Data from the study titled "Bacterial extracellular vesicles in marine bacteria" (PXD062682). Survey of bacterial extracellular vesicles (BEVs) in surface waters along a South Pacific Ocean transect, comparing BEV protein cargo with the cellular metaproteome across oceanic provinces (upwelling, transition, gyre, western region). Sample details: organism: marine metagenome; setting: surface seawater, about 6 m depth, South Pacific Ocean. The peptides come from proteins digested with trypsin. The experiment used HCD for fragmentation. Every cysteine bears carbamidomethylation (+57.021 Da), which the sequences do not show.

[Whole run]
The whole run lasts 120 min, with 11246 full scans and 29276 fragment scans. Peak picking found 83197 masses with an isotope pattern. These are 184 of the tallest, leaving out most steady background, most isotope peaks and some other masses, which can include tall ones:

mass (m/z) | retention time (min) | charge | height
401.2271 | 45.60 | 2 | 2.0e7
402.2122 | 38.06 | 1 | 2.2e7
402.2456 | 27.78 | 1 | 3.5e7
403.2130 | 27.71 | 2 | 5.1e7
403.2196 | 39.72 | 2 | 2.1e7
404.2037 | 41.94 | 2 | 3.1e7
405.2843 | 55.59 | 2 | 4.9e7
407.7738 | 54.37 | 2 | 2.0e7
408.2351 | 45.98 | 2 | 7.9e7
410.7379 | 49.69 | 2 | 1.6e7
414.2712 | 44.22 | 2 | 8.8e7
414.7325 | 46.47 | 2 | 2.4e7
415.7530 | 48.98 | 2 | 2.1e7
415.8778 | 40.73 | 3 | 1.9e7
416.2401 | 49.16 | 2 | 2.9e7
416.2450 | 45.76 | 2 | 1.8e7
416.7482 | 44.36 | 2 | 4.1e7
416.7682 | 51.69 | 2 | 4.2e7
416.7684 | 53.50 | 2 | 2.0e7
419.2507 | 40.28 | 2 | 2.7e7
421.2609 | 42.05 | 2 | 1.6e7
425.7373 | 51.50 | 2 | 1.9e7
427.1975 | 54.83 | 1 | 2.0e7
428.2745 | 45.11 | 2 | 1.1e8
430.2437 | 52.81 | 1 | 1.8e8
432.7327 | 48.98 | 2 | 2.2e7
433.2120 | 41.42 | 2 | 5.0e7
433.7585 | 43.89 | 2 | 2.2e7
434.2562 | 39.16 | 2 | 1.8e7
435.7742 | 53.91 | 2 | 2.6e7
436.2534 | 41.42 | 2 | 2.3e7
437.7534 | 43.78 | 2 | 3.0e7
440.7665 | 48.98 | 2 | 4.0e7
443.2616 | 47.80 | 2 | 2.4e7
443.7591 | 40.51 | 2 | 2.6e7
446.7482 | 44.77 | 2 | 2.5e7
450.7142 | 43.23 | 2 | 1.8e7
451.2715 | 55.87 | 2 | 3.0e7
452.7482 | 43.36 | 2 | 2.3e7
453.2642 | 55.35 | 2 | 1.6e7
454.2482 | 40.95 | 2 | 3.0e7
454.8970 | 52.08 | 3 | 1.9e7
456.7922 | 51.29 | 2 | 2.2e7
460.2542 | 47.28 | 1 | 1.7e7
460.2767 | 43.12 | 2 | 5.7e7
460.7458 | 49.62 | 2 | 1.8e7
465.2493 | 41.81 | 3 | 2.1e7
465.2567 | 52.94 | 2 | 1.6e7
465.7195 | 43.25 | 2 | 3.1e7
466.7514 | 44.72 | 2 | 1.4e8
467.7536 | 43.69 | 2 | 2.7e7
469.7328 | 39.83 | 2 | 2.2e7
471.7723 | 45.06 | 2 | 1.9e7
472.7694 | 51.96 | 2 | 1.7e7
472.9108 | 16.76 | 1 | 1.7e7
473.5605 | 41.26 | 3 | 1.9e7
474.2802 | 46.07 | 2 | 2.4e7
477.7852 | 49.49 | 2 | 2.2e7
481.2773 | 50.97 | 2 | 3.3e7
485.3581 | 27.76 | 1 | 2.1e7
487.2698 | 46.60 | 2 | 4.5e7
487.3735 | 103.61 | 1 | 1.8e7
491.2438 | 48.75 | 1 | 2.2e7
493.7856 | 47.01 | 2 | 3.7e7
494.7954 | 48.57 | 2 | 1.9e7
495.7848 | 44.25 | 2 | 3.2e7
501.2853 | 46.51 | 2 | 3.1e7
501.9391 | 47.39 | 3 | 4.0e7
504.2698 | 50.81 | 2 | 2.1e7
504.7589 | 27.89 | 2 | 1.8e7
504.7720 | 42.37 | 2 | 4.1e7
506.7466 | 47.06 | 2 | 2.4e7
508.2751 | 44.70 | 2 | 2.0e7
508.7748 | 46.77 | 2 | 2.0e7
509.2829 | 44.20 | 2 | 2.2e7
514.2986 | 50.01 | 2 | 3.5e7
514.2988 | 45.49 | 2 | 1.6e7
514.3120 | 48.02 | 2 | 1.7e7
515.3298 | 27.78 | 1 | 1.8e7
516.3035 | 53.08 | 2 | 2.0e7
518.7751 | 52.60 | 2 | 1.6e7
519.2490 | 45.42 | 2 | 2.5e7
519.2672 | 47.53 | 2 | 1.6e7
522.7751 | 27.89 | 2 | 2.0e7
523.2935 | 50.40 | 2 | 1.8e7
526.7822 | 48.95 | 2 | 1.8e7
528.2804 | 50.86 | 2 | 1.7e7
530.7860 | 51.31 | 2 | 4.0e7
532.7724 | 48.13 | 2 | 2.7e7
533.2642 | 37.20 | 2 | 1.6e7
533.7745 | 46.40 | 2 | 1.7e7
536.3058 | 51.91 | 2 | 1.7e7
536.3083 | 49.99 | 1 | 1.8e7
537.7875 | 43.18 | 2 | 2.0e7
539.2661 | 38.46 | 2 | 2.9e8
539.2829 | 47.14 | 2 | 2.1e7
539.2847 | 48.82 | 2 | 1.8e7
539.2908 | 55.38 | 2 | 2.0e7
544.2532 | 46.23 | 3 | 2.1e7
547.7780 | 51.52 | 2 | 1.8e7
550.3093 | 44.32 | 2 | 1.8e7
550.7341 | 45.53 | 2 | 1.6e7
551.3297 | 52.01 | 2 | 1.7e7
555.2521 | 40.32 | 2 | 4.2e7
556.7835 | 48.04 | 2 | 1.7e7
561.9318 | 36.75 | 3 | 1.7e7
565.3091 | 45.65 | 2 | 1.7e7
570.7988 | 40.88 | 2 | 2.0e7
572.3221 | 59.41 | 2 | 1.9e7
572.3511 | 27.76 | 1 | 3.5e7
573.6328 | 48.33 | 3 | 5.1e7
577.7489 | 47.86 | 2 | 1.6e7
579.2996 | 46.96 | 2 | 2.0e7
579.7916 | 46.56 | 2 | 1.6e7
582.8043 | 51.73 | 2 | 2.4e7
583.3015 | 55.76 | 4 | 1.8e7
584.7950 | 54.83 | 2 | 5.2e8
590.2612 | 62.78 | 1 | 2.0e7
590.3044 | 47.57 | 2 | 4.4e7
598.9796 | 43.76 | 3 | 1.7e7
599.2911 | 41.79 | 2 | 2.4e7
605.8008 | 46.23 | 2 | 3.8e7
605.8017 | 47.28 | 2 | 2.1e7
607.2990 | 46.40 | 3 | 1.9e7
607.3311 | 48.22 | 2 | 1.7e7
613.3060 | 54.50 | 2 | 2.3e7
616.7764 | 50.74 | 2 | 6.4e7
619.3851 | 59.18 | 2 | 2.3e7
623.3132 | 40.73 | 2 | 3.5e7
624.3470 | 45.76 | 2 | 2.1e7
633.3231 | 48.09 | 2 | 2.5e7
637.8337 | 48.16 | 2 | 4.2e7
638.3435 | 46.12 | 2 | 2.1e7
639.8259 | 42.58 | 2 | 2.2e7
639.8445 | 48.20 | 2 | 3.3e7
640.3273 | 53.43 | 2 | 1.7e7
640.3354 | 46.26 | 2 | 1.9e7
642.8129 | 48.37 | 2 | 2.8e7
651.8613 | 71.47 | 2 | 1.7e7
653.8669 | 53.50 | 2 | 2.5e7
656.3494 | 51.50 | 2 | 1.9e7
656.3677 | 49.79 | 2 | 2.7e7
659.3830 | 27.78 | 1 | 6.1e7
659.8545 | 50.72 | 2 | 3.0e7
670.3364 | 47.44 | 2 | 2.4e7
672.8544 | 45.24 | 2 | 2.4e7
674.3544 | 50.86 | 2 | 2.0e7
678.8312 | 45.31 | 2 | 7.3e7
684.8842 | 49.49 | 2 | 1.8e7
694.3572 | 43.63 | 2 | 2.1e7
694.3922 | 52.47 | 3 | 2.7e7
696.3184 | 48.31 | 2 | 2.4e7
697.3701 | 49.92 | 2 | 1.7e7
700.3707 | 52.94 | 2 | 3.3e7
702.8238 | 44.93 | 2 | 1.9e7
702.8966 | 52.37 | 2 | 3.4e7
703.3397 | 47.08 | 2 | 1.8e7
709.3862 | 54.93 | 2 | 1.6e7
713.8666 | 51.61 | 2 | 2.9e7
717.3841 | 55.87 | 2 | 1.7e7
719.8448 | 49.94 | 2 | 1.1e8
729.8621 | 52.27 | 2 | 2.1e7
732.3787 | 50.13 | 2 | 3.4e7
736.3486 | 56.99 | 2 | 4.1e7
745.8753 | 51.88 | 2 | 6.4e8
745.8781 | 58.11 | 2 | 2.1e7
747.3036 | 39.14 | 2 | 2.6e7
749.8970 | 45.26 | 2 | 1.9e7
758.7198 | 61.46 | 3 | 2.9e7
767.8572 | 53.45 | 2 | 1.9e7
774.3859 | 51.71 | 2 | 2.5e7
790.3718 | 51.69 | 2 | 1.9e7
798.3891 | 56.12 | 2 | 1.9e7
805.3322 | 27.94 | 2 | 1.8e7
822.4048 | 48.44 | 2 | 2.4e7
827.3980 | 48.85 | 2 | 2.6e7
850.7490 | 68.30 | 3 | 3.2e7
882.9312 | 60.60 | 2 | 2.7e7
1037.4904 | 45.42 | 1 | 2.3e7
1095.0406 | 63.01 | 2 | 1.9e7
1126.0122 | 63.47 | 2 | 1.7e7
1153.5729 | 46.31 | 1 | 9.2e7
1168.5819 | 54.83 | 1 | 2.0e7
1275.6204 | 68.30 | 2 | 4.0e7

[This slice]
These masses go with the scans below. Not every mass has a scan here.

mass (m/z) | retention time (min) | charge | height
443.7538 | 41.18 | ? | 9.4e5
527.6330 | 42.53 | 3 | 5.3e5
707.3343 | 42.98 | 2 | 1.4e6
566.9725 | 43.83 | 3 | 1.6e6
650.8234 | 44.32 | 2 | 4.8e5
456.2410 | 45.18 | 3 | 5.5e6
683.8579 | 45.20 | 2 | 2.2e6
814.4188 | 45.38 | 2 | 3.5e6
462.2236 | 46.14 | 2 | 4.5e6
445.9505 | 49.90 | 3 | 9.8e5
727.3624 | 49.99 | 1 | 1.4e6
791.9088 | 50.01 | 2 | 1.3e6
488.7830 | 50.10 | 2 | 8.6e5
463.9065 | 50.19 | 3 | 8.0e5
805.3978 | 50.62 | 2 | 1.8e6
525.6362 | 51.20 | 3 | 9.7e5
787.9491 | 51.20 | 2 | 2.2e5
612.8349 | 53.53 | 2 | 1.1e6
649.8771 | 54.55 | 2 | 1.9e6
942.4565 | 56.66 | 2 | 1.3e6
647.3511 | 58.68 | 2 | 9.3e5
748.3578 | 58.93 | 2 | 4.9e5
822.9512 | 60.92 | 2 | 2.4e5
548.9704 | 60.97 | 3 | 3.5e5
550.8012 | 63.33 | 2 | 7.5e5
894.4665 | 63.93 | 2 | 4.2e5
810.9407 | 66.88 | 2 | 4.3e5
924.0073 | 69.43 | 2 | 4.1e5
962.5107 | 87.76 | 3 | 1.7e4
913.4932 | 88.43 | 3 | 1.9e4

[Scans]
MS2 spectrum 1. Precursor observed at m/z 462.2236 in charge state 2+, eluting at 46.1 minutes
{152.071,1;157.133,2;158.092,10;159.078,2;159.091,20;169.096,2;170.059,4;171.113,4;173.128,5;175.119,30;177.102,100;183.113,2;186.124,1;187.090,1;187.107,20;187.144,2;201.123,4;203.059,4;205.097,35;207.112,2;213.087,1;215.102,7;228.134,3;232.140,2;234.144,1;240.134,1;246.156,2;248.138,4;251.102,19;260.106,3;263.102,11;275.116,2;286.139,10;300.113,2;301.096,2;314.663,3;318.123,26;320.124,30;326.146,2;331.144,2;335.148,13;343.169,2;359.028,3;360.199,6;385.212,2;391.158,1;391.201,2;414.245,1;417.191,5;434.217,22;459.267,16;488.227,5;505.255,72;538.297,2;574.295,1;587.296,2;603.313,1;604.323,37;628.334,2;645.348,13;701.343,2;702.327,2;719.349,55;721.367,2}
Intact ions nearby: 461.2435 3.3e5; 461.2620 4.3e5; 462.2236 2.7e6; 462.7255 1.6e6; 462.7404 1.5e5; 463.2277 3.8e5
Candidate peptides:
1. GFDVAVCR, 0.99
Ion assignments:
mz,ion
175.119,y1
335.148,y2
434.217,y3
505.255,y4
604.323,y5
719.349,y6
205.097,b2
320.124,b3
158.092,y1-NH3
318.123,y2-NH3
417.191,y3-NH3
488.227,y4-NH3
587.296,y5-NH3
701.343,y6-H2O
702.327,y6-NH3
177.102,a2
171.113,int. VA
187.107,int. DV-CO
215.102,int. DV
260.106,int. VC
263.102,int. FD
286.139,int. DVA
331.144,int. AVC

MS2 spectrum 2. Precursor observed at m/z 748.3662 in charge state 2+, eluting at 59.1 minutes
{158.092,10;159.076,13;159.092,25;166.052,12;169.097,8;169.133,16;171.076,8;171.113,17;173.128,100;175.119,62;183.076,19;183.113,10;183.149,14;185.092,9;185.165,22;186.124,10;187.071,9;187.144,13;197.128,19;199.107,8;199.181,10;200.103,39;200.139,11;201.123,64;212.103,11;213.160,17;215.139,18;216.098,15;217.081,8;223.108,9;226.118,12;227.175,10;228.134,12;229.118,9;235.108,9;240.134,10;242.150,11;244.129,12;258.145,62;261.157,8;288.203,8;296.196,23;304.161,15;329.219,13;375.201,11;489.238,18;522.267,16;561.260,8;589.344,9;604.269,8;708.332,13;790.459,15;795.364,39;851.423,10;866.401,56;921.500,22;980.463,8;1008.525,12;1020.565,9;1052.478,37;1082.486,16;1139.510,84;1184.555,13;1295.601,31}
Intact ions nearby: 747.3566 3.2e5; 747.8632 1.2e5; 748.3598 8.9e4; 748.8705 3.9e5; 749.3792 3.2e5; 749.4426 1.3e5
Candidate peptides:
1. SIGVSWASFQEER, 0.99
Ion assignments:
mz,ion
175.119,y1
304.161,y2
561.260,y4
708.332,y5
795.364,y6
866.401,y7
1052.478,y8
1139.510,y9
1295.601,y11
201.123,b2
258.145,b3
158.092,y1-NH3
183.113,b2-H2O
240.134,b3-H2O
173.128,a2
159.076,int. AS
171.113,int. IG
226.118,int. GVS-H2O
235.108,int. SF
244.129,int. GVS
159.092,imm W

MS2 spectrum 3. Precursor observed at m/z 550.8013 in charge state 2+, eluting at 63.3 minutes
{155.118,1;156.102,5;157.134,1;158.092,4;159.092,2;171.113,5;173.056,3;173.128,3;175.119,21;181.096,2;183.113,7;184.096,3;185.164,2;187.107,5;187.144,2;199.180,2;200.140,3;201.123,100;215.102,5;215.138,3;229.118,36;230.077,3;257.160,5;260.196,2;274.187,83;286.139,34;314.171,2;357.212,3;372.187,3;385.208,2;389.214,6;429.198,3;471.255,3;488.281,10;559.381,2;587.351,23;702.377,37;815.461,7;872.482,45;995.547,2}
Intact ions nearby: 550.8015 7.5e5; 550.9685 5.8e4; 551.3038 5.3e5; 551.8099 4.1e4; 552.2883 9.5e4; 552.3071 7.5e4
Candidate peptides:
1. DLGLDVVDVR, 0.99
Ion assignments:
mz,ion
175.119,y1
274.187,y2
389.214,y3
488.281,y4
587.351,y5
702.377,y6
815.461,y7
872.482,y8
229.118,b2
286.139,b3
158.092,y1-NH3
257.160,y2-NH3
372.187,y3-NH3
471.255,y4-NH3
201.123,a2
171.113,int. LG
187.107,int. DV-CO
215.102,int. DV
314.171,int. DVV
385.208,int. GLDV
429.198,int. DVVD

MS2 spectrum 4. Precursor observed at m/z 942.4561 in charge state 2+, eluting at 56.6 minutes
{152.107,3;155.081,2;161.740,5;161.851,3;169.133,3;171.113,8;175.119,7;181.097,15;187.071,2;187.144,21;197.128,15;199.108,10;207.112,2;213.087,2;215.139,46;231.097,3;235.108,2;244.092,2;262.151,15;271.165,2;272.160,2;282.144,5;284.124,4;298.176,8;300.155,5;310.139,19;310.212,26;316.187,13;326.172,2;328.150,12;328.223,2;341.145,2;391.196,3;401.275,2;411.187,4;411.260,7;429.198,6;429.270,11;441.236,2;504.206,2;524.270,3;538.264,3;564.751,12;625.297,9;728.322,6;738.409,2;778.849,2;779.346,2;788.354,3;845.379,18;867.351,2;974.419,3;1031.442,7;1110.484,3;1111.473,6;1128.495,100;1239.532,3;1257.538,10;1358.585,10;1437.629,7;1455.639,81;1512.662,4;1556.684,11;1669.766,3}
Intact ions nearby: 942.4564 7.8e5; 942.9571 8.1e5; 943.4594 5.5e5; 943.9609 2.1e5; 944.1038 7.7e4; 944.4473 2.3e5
Candidate peptides:
1. LTITPTEPGEGYSFESR, 0.99
Ion assignments:
mz,ion
175.119,y1
262.151,y2
391.196,y3
538.264,y4
625.297,y5
788.354,y6
845.379,y7
974.419,y8
1031.442,y9
1128.495,y10
564.751,y10^2
1257.538,y11
1358.585,y12
1455.639,y13
728.322,y13^2
1556.684,y14
778.849,y14^2
1669.766,y15
215.139,b2
328.223,b3
429.270,b4
1110.484,y10-H2O
1111.473,y10-NH3
1239.532,y11-H2O
1437.629,y13-H2O
197.128,b2-H2O
310.212,b3-H2O
411.260,b4-H2O
738.409,b7-H2O
187.144,a2
401.275,a4
155.081,int. PG
171.113,int. TP-CO
181.097,int. TP-H2O
187.071,int. GE
199.108,int. TP
207.112,int. SF-CO
213.087,int. TE-H2O
231.097,int. TE
235.108,int. SF
244.092,int. GEG
282.144,int. TPT-H2O
284.124,int. EPG
298.176,int. TIT-H2O
300.155,int. TPT
310.139,int. PTE-H2O
316.187,int. TIT
328.150,int. PTE
341.145,int. PGEG
429.198,int. TPTE
504.206,int. PGEGY
779.346,y14^2 M+1

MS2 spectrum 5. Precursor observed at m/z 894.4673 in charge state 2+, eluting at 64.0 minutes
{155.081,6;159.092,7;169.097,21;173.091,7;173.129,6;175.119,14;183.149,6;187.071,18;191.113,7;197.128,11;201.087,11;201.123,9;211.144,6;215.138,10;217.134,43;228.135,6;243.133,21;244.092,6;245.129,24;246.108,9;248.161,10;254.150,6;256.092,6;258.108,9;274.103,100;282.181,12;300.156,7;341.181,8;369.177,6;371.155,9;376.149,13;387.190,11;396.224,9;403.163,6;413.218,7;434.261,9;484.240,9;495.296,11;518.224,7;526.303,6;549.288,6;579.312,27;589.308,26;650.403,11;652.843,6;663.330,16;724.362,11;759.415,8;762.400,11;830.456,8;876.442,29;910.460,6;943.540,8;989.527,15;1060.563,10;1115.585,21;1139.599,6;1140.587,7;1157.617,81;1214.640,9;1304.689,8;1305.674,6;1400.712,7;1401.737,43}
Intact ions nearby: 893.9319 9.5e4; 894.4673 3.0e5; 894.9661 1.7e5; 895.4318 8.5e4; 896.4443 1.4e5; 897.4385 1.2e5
Candidate peptides:
1. SGELPFPAINVNDSVTK, 0.99
Ion assignments:
mz,ion
248.161,y2
434.261,y4
549.288,y5
663.330,y6
762.400,y7
876.442,y8
989.527,y9
1060.563,y10
1157.617,y11
579.312,y11^2
1304.689,y12
652.843,y12^2
1401.737,y13
274.103,b3
387.190,b4
484.240,b5
1139.599,y11-H2O
1140.587,y11-NH3
256.092,b3-H2O
369.177,b4-H2O
246.108,a3
169.097,int. PA
173.129,int. VT-CO
183.149,int. LP-CO
187.071,int. GE
201.123,int. VT
211.144,int. LP
215.138,int. EL-CO
217.134,int. PF-CO
228.135,int. IN
243.133,int. EL
245.129,int. PF
282.181,int. PAI
300.156,int. GEL
396.224,int. PAIN
413.218,int. PFPA
495.296,int. PAINV
526.303,int. PFPAI

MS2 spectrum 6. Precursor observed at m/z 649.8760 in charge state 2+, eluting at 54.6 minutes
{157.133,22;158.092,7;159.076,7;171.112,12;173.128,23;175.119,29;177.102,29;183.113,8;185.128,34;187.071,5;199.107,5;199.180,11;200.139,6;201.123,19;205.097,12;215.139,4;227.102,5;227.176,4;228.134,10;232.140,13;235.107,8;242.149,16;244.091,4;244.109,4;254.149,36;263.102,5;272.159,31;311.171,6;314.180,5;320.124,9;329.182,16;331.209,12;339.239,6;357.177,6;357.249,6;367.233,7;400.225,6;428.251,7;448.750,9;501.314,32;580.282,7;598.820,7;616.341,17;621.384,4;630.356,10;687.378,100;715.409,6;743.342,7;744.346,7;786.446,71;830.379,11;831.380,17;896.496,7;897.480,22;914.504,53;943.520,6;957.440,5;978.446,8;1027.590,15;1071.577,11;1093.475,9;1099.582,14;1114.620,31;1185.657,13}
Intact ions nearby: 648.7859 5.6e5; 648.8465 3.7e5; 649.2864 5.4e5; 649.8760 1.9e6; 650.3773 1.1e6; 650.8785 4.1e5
Candidate peptides:
1. IASIQVGEGIVGR, 0.99
Ion assignments:
mz,ion
175.119,y1
232.140,y2
331.209,y3
501.314,y5
630.356,y6
687.378,y7
786.446,y8
914.504,y9
1027.590,y10
1114.620,y11
1185.657,y12
185.128,b2
272.159,b3
158.092,y1-NH3
314.180,y3-NH3
896.496,y9-H2O
897.480,y9-NH3
448.750,y9-H2O^2
254.149,b3-H2O
367.233,b4-H2O
157.133,a2
159.076,int. AS
171.112,int. GI
173.128,int. SI-CO
183.113,int. SI-H2O
187.071,int. GE
200.139,int. QV-CO
201.123,int. SI
228.134,int. QV
242.149,int. IQ
244.091,int. GEG
311.171,int. SIQ-H2O
329.182,int. SIQ
357.177,int. GEGI
428.251,int. SIQV

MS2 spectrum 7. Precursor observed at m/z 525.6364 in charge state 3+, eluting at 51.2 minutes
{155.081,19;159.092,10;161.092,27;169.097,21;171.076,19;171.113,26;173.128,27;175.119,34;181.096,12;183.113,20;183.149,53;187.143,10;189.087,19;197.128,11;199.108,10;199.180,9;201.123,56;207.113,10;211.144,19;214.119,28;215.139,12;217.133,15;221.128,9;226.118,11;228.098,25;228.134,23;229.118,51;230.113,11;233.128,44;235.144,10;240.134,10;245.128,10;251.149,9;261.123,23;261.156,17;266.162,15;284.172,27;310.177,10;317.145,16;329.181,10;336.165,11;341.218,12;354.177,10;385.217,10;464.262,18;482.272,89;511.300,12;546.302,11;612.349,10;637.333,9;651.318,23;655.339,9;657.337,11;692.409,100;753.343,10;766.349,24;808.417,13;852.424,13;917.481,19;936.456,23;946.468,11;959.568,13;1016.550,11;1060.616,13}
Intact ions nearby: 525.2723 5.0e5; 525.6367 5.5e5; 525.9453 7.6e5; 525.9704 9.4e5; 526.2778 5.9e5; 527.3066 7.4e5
Candidate peptides:
1. STGAVVTGPIPLPTHK, 0.99
Ion assignments:
mz,ion
284.172,y2
385.217,y3
482.272,y4
692.409,y6
959.568,y9
1060.616,y10
189.087,b2
317.145,b4
266.162,y2-H2O
464.262,y4-H2O
233.128,y4-NH3^2
171.076,b2-H2O
228.098,b3-H2O
655.339,b8-H2O
161.092,a2
228.134,int. GAV
230.113,int. TGA
329.181,int. TGAV
336.165,int. PTH
546.302,int. PLPTH

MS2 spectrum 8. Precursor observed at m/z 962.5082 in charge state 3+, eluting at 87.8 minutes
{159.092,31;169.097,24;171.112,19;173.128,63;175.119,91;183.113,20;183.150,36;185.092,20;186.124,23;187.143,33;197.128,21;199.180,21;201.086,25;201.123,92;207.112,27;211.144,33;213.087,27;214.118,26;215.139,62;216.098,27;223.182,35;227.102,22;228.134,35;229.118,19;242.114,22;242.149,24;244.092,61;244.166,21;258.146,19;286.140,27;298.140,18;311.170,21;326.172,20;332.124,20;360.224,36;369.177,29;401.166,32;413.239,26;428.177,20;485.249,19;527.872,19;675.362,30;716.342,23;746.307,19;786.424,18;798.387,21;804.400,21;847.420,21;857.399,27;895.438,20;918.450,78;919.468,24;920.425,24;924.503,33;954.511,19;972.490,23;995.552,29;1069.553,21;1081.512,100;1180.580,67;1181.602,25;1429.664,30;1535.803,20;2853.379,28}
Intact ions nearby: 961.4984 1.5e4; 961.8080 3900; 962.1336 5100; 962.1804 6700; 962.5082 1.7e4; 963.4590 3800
Candidate peptides: no confident match

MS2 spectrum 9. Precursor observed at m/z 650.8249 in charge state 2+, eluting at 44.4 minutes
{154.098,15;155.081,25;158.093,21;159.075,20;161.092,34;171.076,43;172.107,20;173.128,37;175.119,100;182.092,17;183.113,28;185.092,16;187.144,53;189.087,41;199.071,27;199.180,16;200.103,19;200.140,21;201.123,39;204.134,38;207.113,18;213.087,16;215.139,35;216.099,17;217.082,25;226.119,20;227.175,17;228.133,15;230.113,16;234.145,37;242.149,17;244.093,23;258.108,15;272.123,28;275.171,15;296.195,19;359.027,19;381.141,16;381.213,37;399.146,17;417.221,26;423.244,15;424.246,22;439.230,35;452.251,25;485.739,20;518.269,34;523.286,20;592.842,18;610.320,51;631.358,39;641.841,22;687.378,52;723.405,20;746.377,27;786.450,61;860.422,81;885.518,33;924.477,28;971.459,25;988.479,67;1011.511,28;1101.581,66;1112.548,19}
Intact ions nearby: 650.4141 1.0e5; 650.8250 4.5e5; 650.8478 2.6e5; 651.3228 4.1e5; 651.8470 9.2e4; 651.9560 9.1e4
Candidate peptides:
1. STTSSNLSAAFSK, 0.99
Ion assignments:
mz,ion
234.145,y2
381.213,y3
452.251,y4
523.286,y5
610.320,y6
723.405,y7
924.477,y9
1011.511,y10
1112.548,y11
189.087,b2
171.076,b2-H2O
272.123,b3-H2O
161.092,a2
230.113,int. SAA

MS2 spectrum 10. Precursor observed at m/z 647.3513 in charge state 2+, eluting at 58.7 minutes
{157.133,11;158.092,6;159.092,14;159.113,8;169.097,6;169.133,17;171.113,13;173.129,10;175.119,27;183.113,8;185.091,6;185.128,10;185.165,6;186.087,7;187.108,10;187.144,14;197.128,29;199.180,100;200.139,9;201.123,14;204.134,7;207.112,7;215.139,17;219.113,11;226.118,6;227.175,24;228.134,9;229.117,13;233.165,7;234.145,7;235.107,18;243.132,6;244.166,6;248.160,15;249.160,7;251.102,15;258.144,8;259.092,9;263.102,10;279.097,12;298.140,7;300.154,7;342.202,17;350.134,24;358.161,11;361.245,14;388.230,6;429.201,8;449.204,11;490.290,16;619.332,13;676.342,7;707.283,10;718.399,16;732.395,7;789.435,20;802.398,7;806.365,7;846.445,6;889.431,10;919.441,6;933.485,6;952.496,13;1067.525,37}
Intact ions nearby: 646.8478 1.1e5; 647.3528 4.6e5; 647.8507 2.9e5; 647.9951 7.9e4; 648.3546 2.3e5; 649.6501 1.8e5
Candidate peptides:
1. LIDYAVEELTK, 0.99
Ion assignments:
mz,ion
248.160,y2
361.245,y3
490.290,y4
619.332,y5
718.399,y6
789.435,y7
952.496,y8
1067.525,y9
227.175,b2
342.202,b3
199.180,a2
300.154,int. AVE
350.134,int. DYA
358.161,int. VEE
429.201,int. AVEE
449.204,int. DYAV

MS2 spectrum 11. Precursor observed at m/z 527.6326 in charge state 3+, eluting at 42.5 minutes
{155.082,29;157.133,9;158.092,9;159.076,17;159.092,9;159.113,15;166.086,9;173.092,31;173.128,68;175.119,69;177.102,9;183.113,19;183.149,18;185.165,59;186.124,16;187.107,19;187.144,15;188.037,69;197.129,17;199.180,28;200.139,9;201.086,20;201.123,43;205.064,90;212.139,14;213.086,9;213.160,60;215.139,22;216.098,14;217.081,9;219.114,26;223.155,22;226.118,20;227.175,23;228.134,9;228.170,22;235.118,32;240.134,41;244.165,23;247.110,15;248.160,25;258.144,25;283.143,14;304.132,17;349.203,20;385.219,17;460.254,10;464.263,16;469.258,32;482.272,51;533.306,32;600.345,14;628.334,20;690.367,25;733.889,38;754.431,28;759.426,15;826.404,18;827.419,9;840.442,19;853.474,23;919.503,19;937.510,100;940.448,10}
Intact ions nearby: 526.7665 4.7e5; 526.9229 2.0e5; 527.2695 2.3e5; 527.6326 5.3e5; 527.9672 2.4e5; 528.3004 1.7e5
Candidate peptides:
1. GM[Oxidation]VLVKPGSITPHTK, 0.99
Ion assignments:
mz,ion
248.160,y2
385.219,y3
482.272,y4
937.510,y9
469.258,y9^2
533.306,y10^2
205.064,b2
304.132,b3
464.263,y4-H2O
919.503,y9-H2O
460.254,y9-H2O^2
240.134,b3-CH4SO
258.144,int. GSI

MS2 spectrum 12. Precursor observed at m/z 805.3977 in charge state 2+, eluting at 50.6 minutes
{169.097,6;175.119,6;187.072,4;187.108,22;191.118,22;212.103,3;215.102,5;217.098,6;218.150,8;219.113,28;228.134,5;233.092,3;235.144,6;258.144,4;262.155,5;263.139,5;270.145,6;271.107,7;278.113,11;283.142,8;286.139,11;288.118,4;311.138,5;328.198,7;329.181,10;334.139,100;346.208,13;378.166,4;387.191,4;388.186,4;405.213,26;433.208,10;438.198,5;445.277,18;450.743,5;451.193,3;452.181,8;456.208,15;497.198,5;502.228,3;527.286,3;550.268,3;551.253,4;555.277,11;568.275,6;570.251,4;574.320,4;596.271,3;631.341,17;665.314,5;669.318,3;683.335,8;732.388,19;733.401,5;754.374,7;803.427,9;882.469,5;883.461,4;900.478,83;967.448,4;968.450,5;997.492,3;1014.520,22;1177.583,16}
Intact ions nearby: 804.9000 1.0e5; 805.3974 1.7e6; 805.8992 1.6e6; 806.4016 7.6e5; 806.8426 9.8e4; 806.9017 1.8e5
Candidate peptides:
1. FADVYNPATGEVQAK, 0.99
Ion assignments:
mz,ion
218.150,y2
346.208,y3
445.277,y4
574.320,y5
631.341,y6
732.388,y7
803.427,y8
900.478,y9
450.743,y9^2
1014.520,y10
1177.583,y11
219.113,b2
334.139,b3
433.208,b4
596.271,b5
328.198,y3-H2O
329.181,y3-NH3
882.469,y9-H2O
997.492,y10-NH3
191.118,a2
405.213,a4
568.275,a5
169.097,int. PA
187.072,int. AD
187.108,int. DV-CO
212.103,int. NP
215.102,int. DV
228.134,int. VQ
235.144,int. VY-CO
263.139,int. VY
270.145,int. PAT
278.113,int. YN
283.142,int. NPA
286.139,int. ADV
288.118,int. TGE
378.166,int. DVY
456.208,int. PATGE
555.277,int. PATGEV

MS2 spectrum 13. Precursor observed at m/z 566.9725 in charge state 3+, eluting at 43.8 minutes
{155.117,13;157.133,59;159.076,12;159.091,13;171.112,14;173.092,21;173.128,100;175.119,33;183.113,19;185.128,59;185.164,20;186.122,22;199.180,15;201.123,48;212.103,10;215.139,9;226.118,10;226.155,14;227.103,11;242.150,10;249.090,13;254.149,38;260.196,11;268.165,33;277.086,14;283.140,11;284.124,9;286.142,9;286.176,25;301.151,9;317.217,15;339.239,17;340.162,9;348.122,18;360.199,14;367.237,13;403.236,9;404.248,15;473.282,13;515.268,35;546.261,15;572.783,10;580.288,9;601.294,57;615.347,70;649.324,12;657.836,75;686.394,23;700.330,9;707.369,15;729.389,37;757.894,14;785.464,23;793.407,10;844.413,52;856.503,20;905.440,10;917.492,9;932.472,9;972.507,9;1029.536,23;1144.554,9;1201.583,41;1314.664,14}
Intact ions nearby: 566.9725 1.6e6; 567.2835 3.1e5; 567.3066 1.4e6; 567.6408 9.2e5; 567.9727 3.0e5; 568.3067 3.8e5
Candidate peptides: not identified

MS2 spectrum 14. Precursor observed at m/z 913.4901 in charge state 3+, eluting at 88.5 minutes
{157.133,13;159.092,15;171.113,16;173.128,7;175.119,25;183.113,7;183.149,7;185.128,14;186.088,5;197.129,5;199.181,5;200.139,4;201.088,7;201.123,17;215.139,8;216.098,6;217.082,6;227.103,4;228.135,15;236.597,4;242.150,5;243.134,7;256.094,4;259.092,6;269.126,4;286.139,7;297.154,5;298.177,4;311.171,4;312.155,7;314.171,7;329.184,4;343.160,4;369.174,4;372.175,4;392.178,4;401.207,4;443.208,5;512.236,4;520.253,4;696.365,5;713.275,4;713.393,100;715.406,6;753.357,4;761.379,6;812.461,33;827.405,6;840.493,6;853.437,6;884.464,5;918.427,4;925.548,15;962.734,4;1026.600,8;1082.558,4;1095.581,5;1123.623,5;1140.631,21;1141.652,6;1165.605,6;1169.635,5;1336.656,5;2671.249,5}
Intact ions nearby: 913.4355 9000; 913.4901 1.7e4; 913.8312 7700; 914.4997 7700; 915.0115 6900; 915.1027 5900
Candidate peptides:
1. ALEELN[Deamidated]TVVAELSEVNTLVPALQER, 0.75
2. ALEELNTVVAELSEVNTLVPALQER as its M+1 isotope, 0.15
The 1 Da shift has two readings: isotope or deamidation.
Ion assignments (best match):
mz,ion
175.119,y1
713.393,y6
812.461,y7
925.548,y8
1026.600,y9
1140.631,y10
185.128,b2
314.171,b3
443.208,b4
696.365,y6-NH3
1123.623,y10-NH3
853.437,b8-H2O
157.133,a2
171.113,int. VA
173.128,int. TV-CO
183.113,int. TV-H2O
197.129,int. VP
201.088,int. AE
201.123,int. TV
215.139,int. TL
216.098,int. NT
217.082,int. N[Deamidated]T
242.150,int. LQ
243.134,int. LE
259.092,int. EE
311.171,int. NTL-H2O
329.184,int. NTL
343.160,int. EVN
372.175,int. LEE

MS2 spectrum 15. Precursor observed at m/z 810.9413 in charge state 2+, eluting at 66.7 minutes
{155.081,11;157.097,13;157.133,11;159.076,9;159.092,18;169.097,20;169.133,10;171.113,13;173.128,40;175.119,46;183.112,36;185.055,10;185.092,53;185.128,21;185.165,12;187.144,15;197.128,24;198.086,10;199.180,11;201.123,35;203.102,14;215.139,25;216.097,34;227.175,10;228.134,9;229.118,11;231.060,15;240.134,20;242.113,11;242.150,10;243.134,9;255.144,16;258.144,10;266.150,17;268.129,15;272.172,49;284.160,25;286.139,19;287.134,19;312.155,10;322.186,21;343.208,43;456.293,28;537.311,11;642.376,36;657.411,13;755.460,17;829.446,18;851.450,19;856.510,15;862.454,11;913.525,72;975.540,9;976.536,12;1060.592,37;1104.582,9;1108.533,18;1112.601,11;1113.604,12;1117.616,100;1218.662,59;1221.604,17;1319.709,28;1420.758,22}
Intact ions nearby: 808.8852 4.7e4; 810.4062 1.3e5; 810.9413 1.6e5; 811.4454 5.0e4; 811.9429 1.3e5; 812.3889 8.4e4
Candidate peptides:
1. VTTTTGFGTLWLAPR, 0.99
Ion assignments:
mz,ion
175.119,y1
272.172,y2
343.208,y3
456.293,y4
642.376,y5
755.460,y6
856.510,y7
913.525,y8
1060.592,y9
1117.616,y10
1218.662,y11
1319.709,y12
1420.758,y13
201.123,b2
255.144,y2-NH3
183.112,b2-H2O
284.160,b3-H2O
173.128,a2
157.133,int. LA-CO
159.076,int. TG
169.097,int. AP
185.092,int. TT-H2O
185.128,int. LA
187.144,int. TL-CO
197.128,int. TL-H2O
203.102,int. TT
215.139,int. TL
159.092,imm W

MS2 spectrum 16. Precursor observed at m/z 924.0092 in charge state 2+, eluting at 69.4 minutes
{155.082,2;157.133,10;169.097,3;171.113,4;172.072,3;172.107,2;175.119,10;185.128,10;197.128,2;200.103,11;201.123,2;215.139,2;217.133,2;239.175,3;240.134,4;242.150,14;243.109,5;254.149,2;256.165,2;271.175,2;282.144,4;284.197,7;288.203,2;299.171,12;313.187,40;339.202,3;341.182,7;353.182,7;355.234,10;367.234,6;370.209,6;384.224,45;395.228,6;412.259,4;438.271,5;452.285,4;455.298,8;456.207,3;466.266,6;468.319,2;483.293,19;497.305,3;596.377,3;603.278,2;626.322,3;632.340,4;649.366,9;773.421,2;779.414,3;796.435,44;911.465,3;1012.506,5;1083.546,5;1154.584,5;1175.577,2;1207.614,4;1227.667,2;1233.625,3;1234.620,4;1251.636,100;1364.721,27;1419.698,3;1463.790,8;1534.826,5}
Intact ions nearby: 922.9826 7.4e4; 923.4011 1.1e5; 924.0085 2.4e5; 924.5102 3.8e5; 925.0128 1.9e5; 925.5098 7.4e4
Candidate peptides:
1. ALQAVLPAATDFPYTIR, 0.99
Ion assignments:
mz,ion
175.119,y1
288.203,y2
649.366,y5
796.435,y6
911.465,y7
1012.506,y8
1083.546,y9
1154.584,y10
1251.636,y11
626.322,y11^2
1364.721,y12
1463.790,y13
1534.826,y14
185.128,b2
313.187,b3
384.224,b4
483.293,b5
596.377,b6
271.175,y2-NH3
632.340,y5-NH3
779.414,y6-NH3
1233.625,y11-H2O
1234.620,y11-NH3
466.266,b5-NH3
157.133,a2
455.298,a5
169.097,int. PA
171.113,int. AV
172.107,int. QA-CO
197.128,int. TI-H2O
200.103,int. QA
215.139,int. TI
240.134,int. PAA
242.150,int. LQ
284.197,int. AVL
299.171,int. QAV
341.182,int. PAAT
412.259,int. LQAV
456.207,int. PAATD
603.278,int. PAATDF

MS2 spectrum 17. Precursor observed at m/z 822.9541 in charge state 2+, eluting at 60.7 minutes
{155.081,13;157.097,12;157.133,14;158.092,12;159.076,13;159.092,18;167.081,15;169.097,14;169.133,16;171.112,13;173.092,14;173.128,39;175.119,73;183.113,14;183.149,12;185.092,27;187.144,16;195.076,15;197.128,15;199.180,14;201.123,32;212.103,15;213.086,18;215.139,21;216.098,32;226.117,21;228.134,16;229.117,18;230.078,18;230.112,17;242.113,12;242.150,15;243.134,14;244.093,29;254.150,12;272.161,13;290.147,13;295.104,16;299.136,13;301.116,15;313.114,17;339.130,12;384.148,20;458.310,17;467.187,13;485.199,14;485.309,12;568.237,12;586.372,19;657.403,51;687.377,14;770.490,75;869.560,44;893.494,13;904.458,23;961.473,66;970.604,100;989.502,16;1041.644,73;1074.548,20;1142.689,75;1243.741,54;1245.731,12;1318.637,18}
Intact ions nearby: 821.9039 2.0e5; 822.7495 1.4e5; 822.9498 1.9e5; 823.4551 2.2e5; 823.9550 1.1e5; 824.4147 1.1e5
Candidate peptides:
1. AGDGTTTATVLAQAIVR, 0.99
Ion assignments:
mz,ion
175.119,y1
458.310,y4
586.372,y5
657.403,y6
770.490,y7
869.560,y8
970.604,y9
1041.644,y10
1142.689,y11
1243.741,y12
244.093,b3
301.116,b4
158.092,y1-NH3
384.148,b5-H2O
485.199,b6-H2O
216.098,a3
155.081,int. TA-H2O
159.076,int. GT
173.092,int. TA
173.128,int. TV-CO
183.113,int. TV-H2O
201.123,int. TV
230.078,int. GDG
254.150,int. ATV-H2O
272.161,int. ATV

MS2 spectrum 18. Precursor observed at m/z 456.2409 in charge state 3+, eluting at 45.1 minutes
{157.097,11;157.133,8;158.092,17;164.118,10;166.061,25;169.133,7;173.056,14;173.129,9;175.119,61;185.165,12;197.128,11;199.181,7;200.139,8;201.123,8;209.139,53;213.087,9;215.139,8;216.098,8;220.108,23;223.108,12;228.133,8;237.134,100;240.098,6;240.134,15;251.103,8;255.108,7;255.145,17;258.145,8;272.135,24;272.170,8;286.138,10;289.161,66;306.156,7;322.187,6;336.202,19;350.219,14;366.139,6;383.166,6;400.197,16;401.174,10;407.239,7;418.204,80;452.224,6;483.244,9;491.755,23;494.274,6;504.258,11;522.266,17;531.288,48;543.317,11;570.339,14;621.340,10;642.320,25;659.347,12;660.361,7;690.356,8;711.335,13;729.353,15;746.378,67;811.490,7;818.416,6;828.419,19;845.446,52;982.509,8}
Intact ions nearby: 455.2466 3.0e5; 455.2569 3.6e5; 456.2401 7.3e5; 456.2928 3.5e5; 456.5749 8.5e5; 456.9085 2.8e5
Candidate peptides:
1. DGLVHVSQIENR, 0.99
Ion assignments:
mz,ion
175.119,y1
289.161,y2
418.204,y3
531.288,y4
659.347,y5
746.378,y6
845.446,y7
982.509,y8
491.755,y8^2
173.056,b2
286.138,b3
522.266,b5
621.340,b6
158.092,y1-NH3
272.135,y2-NH3
400.197,y3-H2O
401.174,y3-NH3
642.320,y5-NH3
729.353,y6-NH3
828.419,y7-NH3
483.244,y8-NH3^2
504.258,b5-H2O
690.356,b7-H2O
818.416,b8-H2O
258.145,a3
494.274,a5
209.139,int. VH-CO
216.098,int. SQ
237.134,int. VH
336.202,int. VHV
350.219,int. LVH
407.239,int. GLVH
452.224,int. HVSQ

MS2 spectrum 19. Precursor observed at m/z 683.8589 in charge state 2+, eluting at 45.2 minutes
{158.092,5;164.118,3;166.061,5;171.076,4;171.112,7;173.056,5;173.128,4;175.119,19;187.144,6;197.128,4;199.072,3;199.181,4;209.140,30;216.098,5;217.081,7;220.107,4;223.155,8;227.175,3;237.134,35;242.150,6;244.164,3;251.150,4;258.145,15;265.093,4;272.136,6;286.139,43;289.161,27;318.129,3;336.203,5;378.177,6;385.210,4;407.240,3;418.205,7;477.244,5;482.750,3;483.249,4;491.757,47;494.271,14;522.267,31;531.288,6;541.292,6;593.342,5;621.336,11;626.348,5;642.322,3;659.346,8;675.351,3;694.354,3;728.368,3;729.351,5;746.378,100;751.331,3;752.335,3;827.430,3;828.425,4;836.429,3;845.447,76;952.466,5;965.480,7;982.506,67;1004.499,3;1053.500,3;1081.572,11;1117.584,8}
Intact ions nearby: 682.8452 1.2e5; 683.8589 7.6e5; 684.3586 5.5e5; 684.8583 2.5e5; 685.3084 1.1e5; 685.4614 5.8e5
Same neutral mass as scan 18, at another charge and at about the same time. Recurring here: that scan's y2, y3, y4, y5, y6, y7, y8 and y8^2.
Candidate peptides:
1. DGLVHVSQIENR, 0.99
Ion assignments:
mz,ion
175.119,y1
289.161,y2
418.205,y3
531.288,y4
659.346,y5
746.378,y6
845.447,y7
982.506,y8
491.757,y8^2
1081.572,y9
541.292,y9^2
626.348,y11^2
173.056,b2
286.139,b3
385.210,b4
522.267,b5
621.336,b6
836.429,b8
158.092,y1-NH3
272.136,y2-NH3
642.322,y5-NH3
728.368,y6-H2O
729.351,y6-NH3
827.430,y7-H2O
828.425,y7-NH3
965.480,y8-NH3
482.750,y8-H2O^2
258.145,a3
494.271,a5
593.342,a6
675.351,precursor-NH3^2
171.112,int. GL
209.140,int. VH-CO
216.098,int. SQ
237.134,int. VH
242.150,int. QI
336.203,int. VHV
407.240,int. GLVH

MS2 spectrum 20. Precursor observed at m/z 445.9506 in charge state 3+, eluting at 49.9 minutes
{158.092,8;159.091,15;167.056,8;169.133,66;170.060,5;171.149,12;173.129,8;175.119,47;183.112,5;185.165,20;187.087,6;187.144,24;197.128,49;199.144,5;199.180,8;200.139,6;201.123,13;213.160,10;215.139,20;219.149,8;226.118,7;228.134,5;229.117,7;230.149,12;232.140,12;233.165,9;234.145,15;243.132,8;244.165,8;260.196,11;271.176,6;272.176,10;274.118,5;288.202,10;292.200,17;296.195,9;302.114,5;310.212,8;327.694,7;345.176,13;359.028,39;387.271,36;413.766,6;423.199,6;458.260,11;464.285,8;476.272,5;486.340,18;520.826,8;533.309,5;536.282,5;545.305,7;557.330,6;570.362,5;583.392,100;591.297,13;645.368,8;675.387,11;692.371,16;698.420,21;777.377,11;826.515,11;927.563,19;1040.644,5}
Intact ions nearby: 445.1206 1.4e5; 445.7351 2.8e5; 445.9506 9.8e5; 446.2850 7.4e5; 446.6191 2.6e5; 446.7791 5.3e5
Candidate peptides:
1. VPVITKDPVVIR, 0.99
Ion assignments:
mz,ion
175.119,y1
288.202,y2
387.271,y3
486.340,y4
583.392,y5
292.200,y5^2
698.420,y6
826.515,y7
927.563,y8
464.285,y8^2
1040.644,y9
520.826,y9^2
570.362,y10^2
197.128,b2
296.195,b3
158.092,y1-NH3
271.176,y2-NH3
169.133,a2
171.149,int. VV-CO
185.165,int. VI-CO
187.144,int. IT-CO
199.144,int. VV
213.160,int. VI
215.139,int. IT
230.149,int. TK
310.212,int. PVI
345.176,int. TKD
458.260,int. ITKD

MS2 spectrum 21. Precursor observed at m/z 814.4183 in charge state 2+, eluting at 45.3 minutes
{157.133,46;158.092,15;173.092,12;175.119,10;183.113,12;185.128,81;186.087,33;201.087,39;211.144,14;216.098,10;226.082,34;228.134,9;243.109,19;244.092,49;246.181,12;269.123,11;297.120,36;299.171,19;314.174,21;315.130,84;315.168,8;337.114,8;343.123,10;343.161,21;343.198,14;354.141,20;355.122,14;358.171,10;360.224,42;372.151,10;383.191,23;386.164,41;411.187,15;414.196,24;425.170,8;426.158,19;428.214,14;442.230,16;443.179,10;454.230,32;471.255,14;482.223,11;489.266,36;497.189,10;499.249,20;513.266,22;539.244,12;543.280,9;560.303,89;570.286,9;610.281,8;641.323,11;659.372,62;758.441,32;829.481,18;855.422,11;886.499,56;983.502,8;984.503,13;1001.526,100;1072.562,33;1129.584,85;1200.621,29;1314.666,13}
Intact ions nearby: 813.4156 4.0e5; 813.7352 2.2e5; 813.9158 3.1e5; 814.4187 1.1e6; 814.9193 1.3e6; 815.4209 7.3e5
Candidate peptides:
1. IAENAGAN[Deamidated]GAVVAENVK, 0.99
Ion assignments:
mz,ion
246.181,y2
360.224,y3
489.266,y4
560.303,y5
659.372,y6
758.441,y7
829.481,y8
886.499,y9
1001.526,y10
1072.562,y11
1129.584,y12
1200.621,y13
1314.666,y14
185.128,b2
314.174,b3
428.214,b4
499.249,b5
343.198,y3-NH3
471.255,y4-H2O
543.280,y5-NH3
984.503,y10-NH3
411.187,b4-NH3
482.223,b5-NH3
539.244,b6-NH3
610.281,b7-NH3
157.133,a2
158.092,int. NA-CO
173.092,int. AE-CO
186.087,int. NA
201.087,int. AE
216.098,int. EN-CO
226.082,int. EN-H2O
228.134,int. GAV
243.109,int. NAG
244.092,int. EN
297.120,int. AEN-H2O
315.130,int. AEN
343.161,int. ENV
372.151,int. ENAG
386.164,int. AENA
414.196,int. VAEN

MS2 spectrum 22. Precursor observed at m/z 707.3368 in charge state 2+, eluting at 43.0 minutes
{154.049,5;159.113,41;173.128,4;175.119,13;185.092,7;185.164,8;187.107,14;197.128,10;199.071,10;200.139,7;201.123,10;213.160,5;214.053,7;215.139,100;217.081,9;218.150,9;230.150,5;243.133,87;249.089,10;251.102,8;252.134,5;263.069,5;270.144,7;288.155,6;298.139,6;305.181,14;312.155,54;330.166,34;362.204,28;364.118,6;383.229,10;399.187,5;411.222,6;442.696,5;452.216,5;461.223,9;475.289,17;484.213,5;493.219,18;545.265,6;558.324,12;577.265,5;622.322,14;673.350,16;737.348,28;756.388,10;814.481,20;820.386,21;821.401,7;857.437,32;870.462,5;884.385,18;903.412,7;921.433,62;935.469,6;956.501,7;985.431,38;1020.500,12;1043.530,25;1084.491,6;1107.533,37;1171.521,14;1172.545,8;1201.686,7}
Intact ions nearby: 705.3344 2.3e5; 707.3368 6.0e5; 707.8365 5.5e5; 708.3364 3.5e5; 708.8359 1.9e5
Candidate peptides:
1. LESVTM[Oxidation]DM[Oxidation]LGSAK, 0.99
Ion assignments:
mz,ion
218.150,y2
305.181,y3
362.204,y4
475.289,y5
622.322,y6
737.348,y7
884.385,y8
442.696,y8^2
985.431,y9
493.219,y9^2
1084.491,y10
1171.521,y11
243.133,b2
330.166,b3
200.139,y2-H2O
201.123,y2-NH3
288.155,y3-NH3
558.324,y6-CH4SO
673.350,y7-CH4SO
820.386,y8-CH4SO
921.433,y9-CH4SO
461.223,y9-CH4SO^2
484.213,y9-H2O^2
1020.500,y10-CH4SO
1107.533,y11-CH4SO
577.265,y11-H2O^2
312.155,b3-H2O
411.222,b4-H2O
215.139,a2
159.113,int. SV-CO
187.107,int. SV
199.071,int. ES-H2O
217.081,int. ES
249.089,int. TM[Oxidation]
263.069,int. M[Oxidation]D
364.118,int. TM[Oxidation]D

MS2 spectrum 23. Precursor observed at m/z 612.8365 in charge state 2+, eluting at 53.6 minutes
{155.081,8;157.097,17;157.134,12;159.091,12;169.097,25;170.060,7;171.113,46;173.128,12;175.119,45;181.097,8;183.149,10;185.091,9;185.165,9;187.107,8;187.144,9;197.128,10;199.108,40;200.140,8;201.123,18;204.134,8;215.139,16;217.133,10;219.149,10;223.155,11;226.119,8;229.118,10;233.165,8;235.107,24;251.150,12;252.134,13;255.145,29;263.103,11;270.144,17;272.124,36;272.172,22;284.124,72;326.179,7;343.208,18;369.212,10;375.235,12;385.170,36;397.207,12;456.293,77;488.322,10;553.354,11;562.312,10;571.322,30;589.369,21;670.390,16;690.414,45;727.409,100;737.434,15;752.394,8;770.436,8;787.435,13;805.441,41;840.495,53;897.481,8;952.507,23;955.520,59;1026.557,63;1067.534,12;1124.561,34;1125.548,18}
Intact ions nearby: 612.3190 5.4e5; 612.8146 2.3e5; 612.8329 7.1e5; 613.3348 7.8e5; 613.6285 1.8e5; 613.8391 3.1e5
Candidate peptides:
1. TPADLGVDIAPR, 0.90
Ion assignments:
mz,ion
175.119,y1
272.172,y2
343.208,y3
456.293,y4
571.322,y5
670.390,y6
727.409,y7
840.495,y8
955.520,y9
1026.557,y10
562.312,y11^2
199.108,b2
270.144,b3
385.170,b4
255.145,y2-NH3
326.179,y3-NH3
181.097,b2-H2O
252.134,b3-H2O
171.113,a2
157.097,int. GV
169.097,int. PA
201.123,int. DL-CO
229.118,int. DL
272.124,int. GVD
284.124,int. PAD
397.207,int. PADL

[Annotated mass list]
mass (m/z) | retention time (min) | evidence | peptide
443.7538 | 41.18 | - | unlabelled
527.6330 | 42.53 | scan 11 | GM[Oxidation]VLVKPGSITPHTK
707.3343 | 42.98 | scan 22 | LESVTM[Oxidation]DM[Oxidation]LGSAK
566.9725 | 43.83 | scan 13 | unlabelled
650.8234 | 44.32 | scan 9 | STTSSNLSAAFSK
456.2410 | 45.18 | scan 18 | DGLVHVSQIENR
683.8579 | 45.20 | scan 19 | DGLVHVSQIENR
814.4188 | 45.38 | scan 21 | IAENAGAN[Deamidated]GAVVAENVK
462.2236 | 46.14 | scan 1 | GFDVAVCR
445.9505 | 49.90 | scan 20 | VPVITKDPVVIR
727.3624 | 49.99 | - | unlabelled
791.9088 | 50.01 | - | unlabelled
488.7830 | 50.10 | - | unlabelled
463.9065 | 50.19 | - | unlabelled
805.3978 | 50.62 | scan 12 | FADVYNPATGEVQAK
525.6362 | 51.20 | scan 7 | STGAVVTGPIPLPTHK
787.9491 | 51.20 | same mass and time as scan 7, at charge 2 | STGAVVTGPIPLPTHK
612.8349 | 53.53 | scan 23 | TPADLGVDIAPR
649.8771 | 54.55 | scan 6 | IASIQVGEGIVGR
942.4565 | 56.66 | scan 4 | LTITPTEPGEGYSFESR
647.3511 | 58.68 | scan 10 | LIDYAVEELTK
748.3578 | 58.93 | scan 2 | SIGVSWASFQEER
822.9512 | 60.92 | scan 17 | AGDGTTTATVLAQAIVR
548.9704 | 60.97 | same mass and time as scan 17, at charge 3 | AGDGTTTATVLAQAIVR
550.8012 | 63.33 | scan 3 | DLGLDVVDVR
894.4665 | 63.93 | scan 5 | SGELPFPAINVNDSVTK
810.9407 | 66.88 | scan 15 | VTTTTGFGTLWLAPR
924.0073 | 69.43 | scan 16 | ALQAVLPAATDFPYTIR
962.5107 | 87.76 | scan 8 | unlabelled
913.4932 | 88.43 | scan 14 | ALEELN[Deamidated]TVVAELSEVNTLVPALQER (uncertain)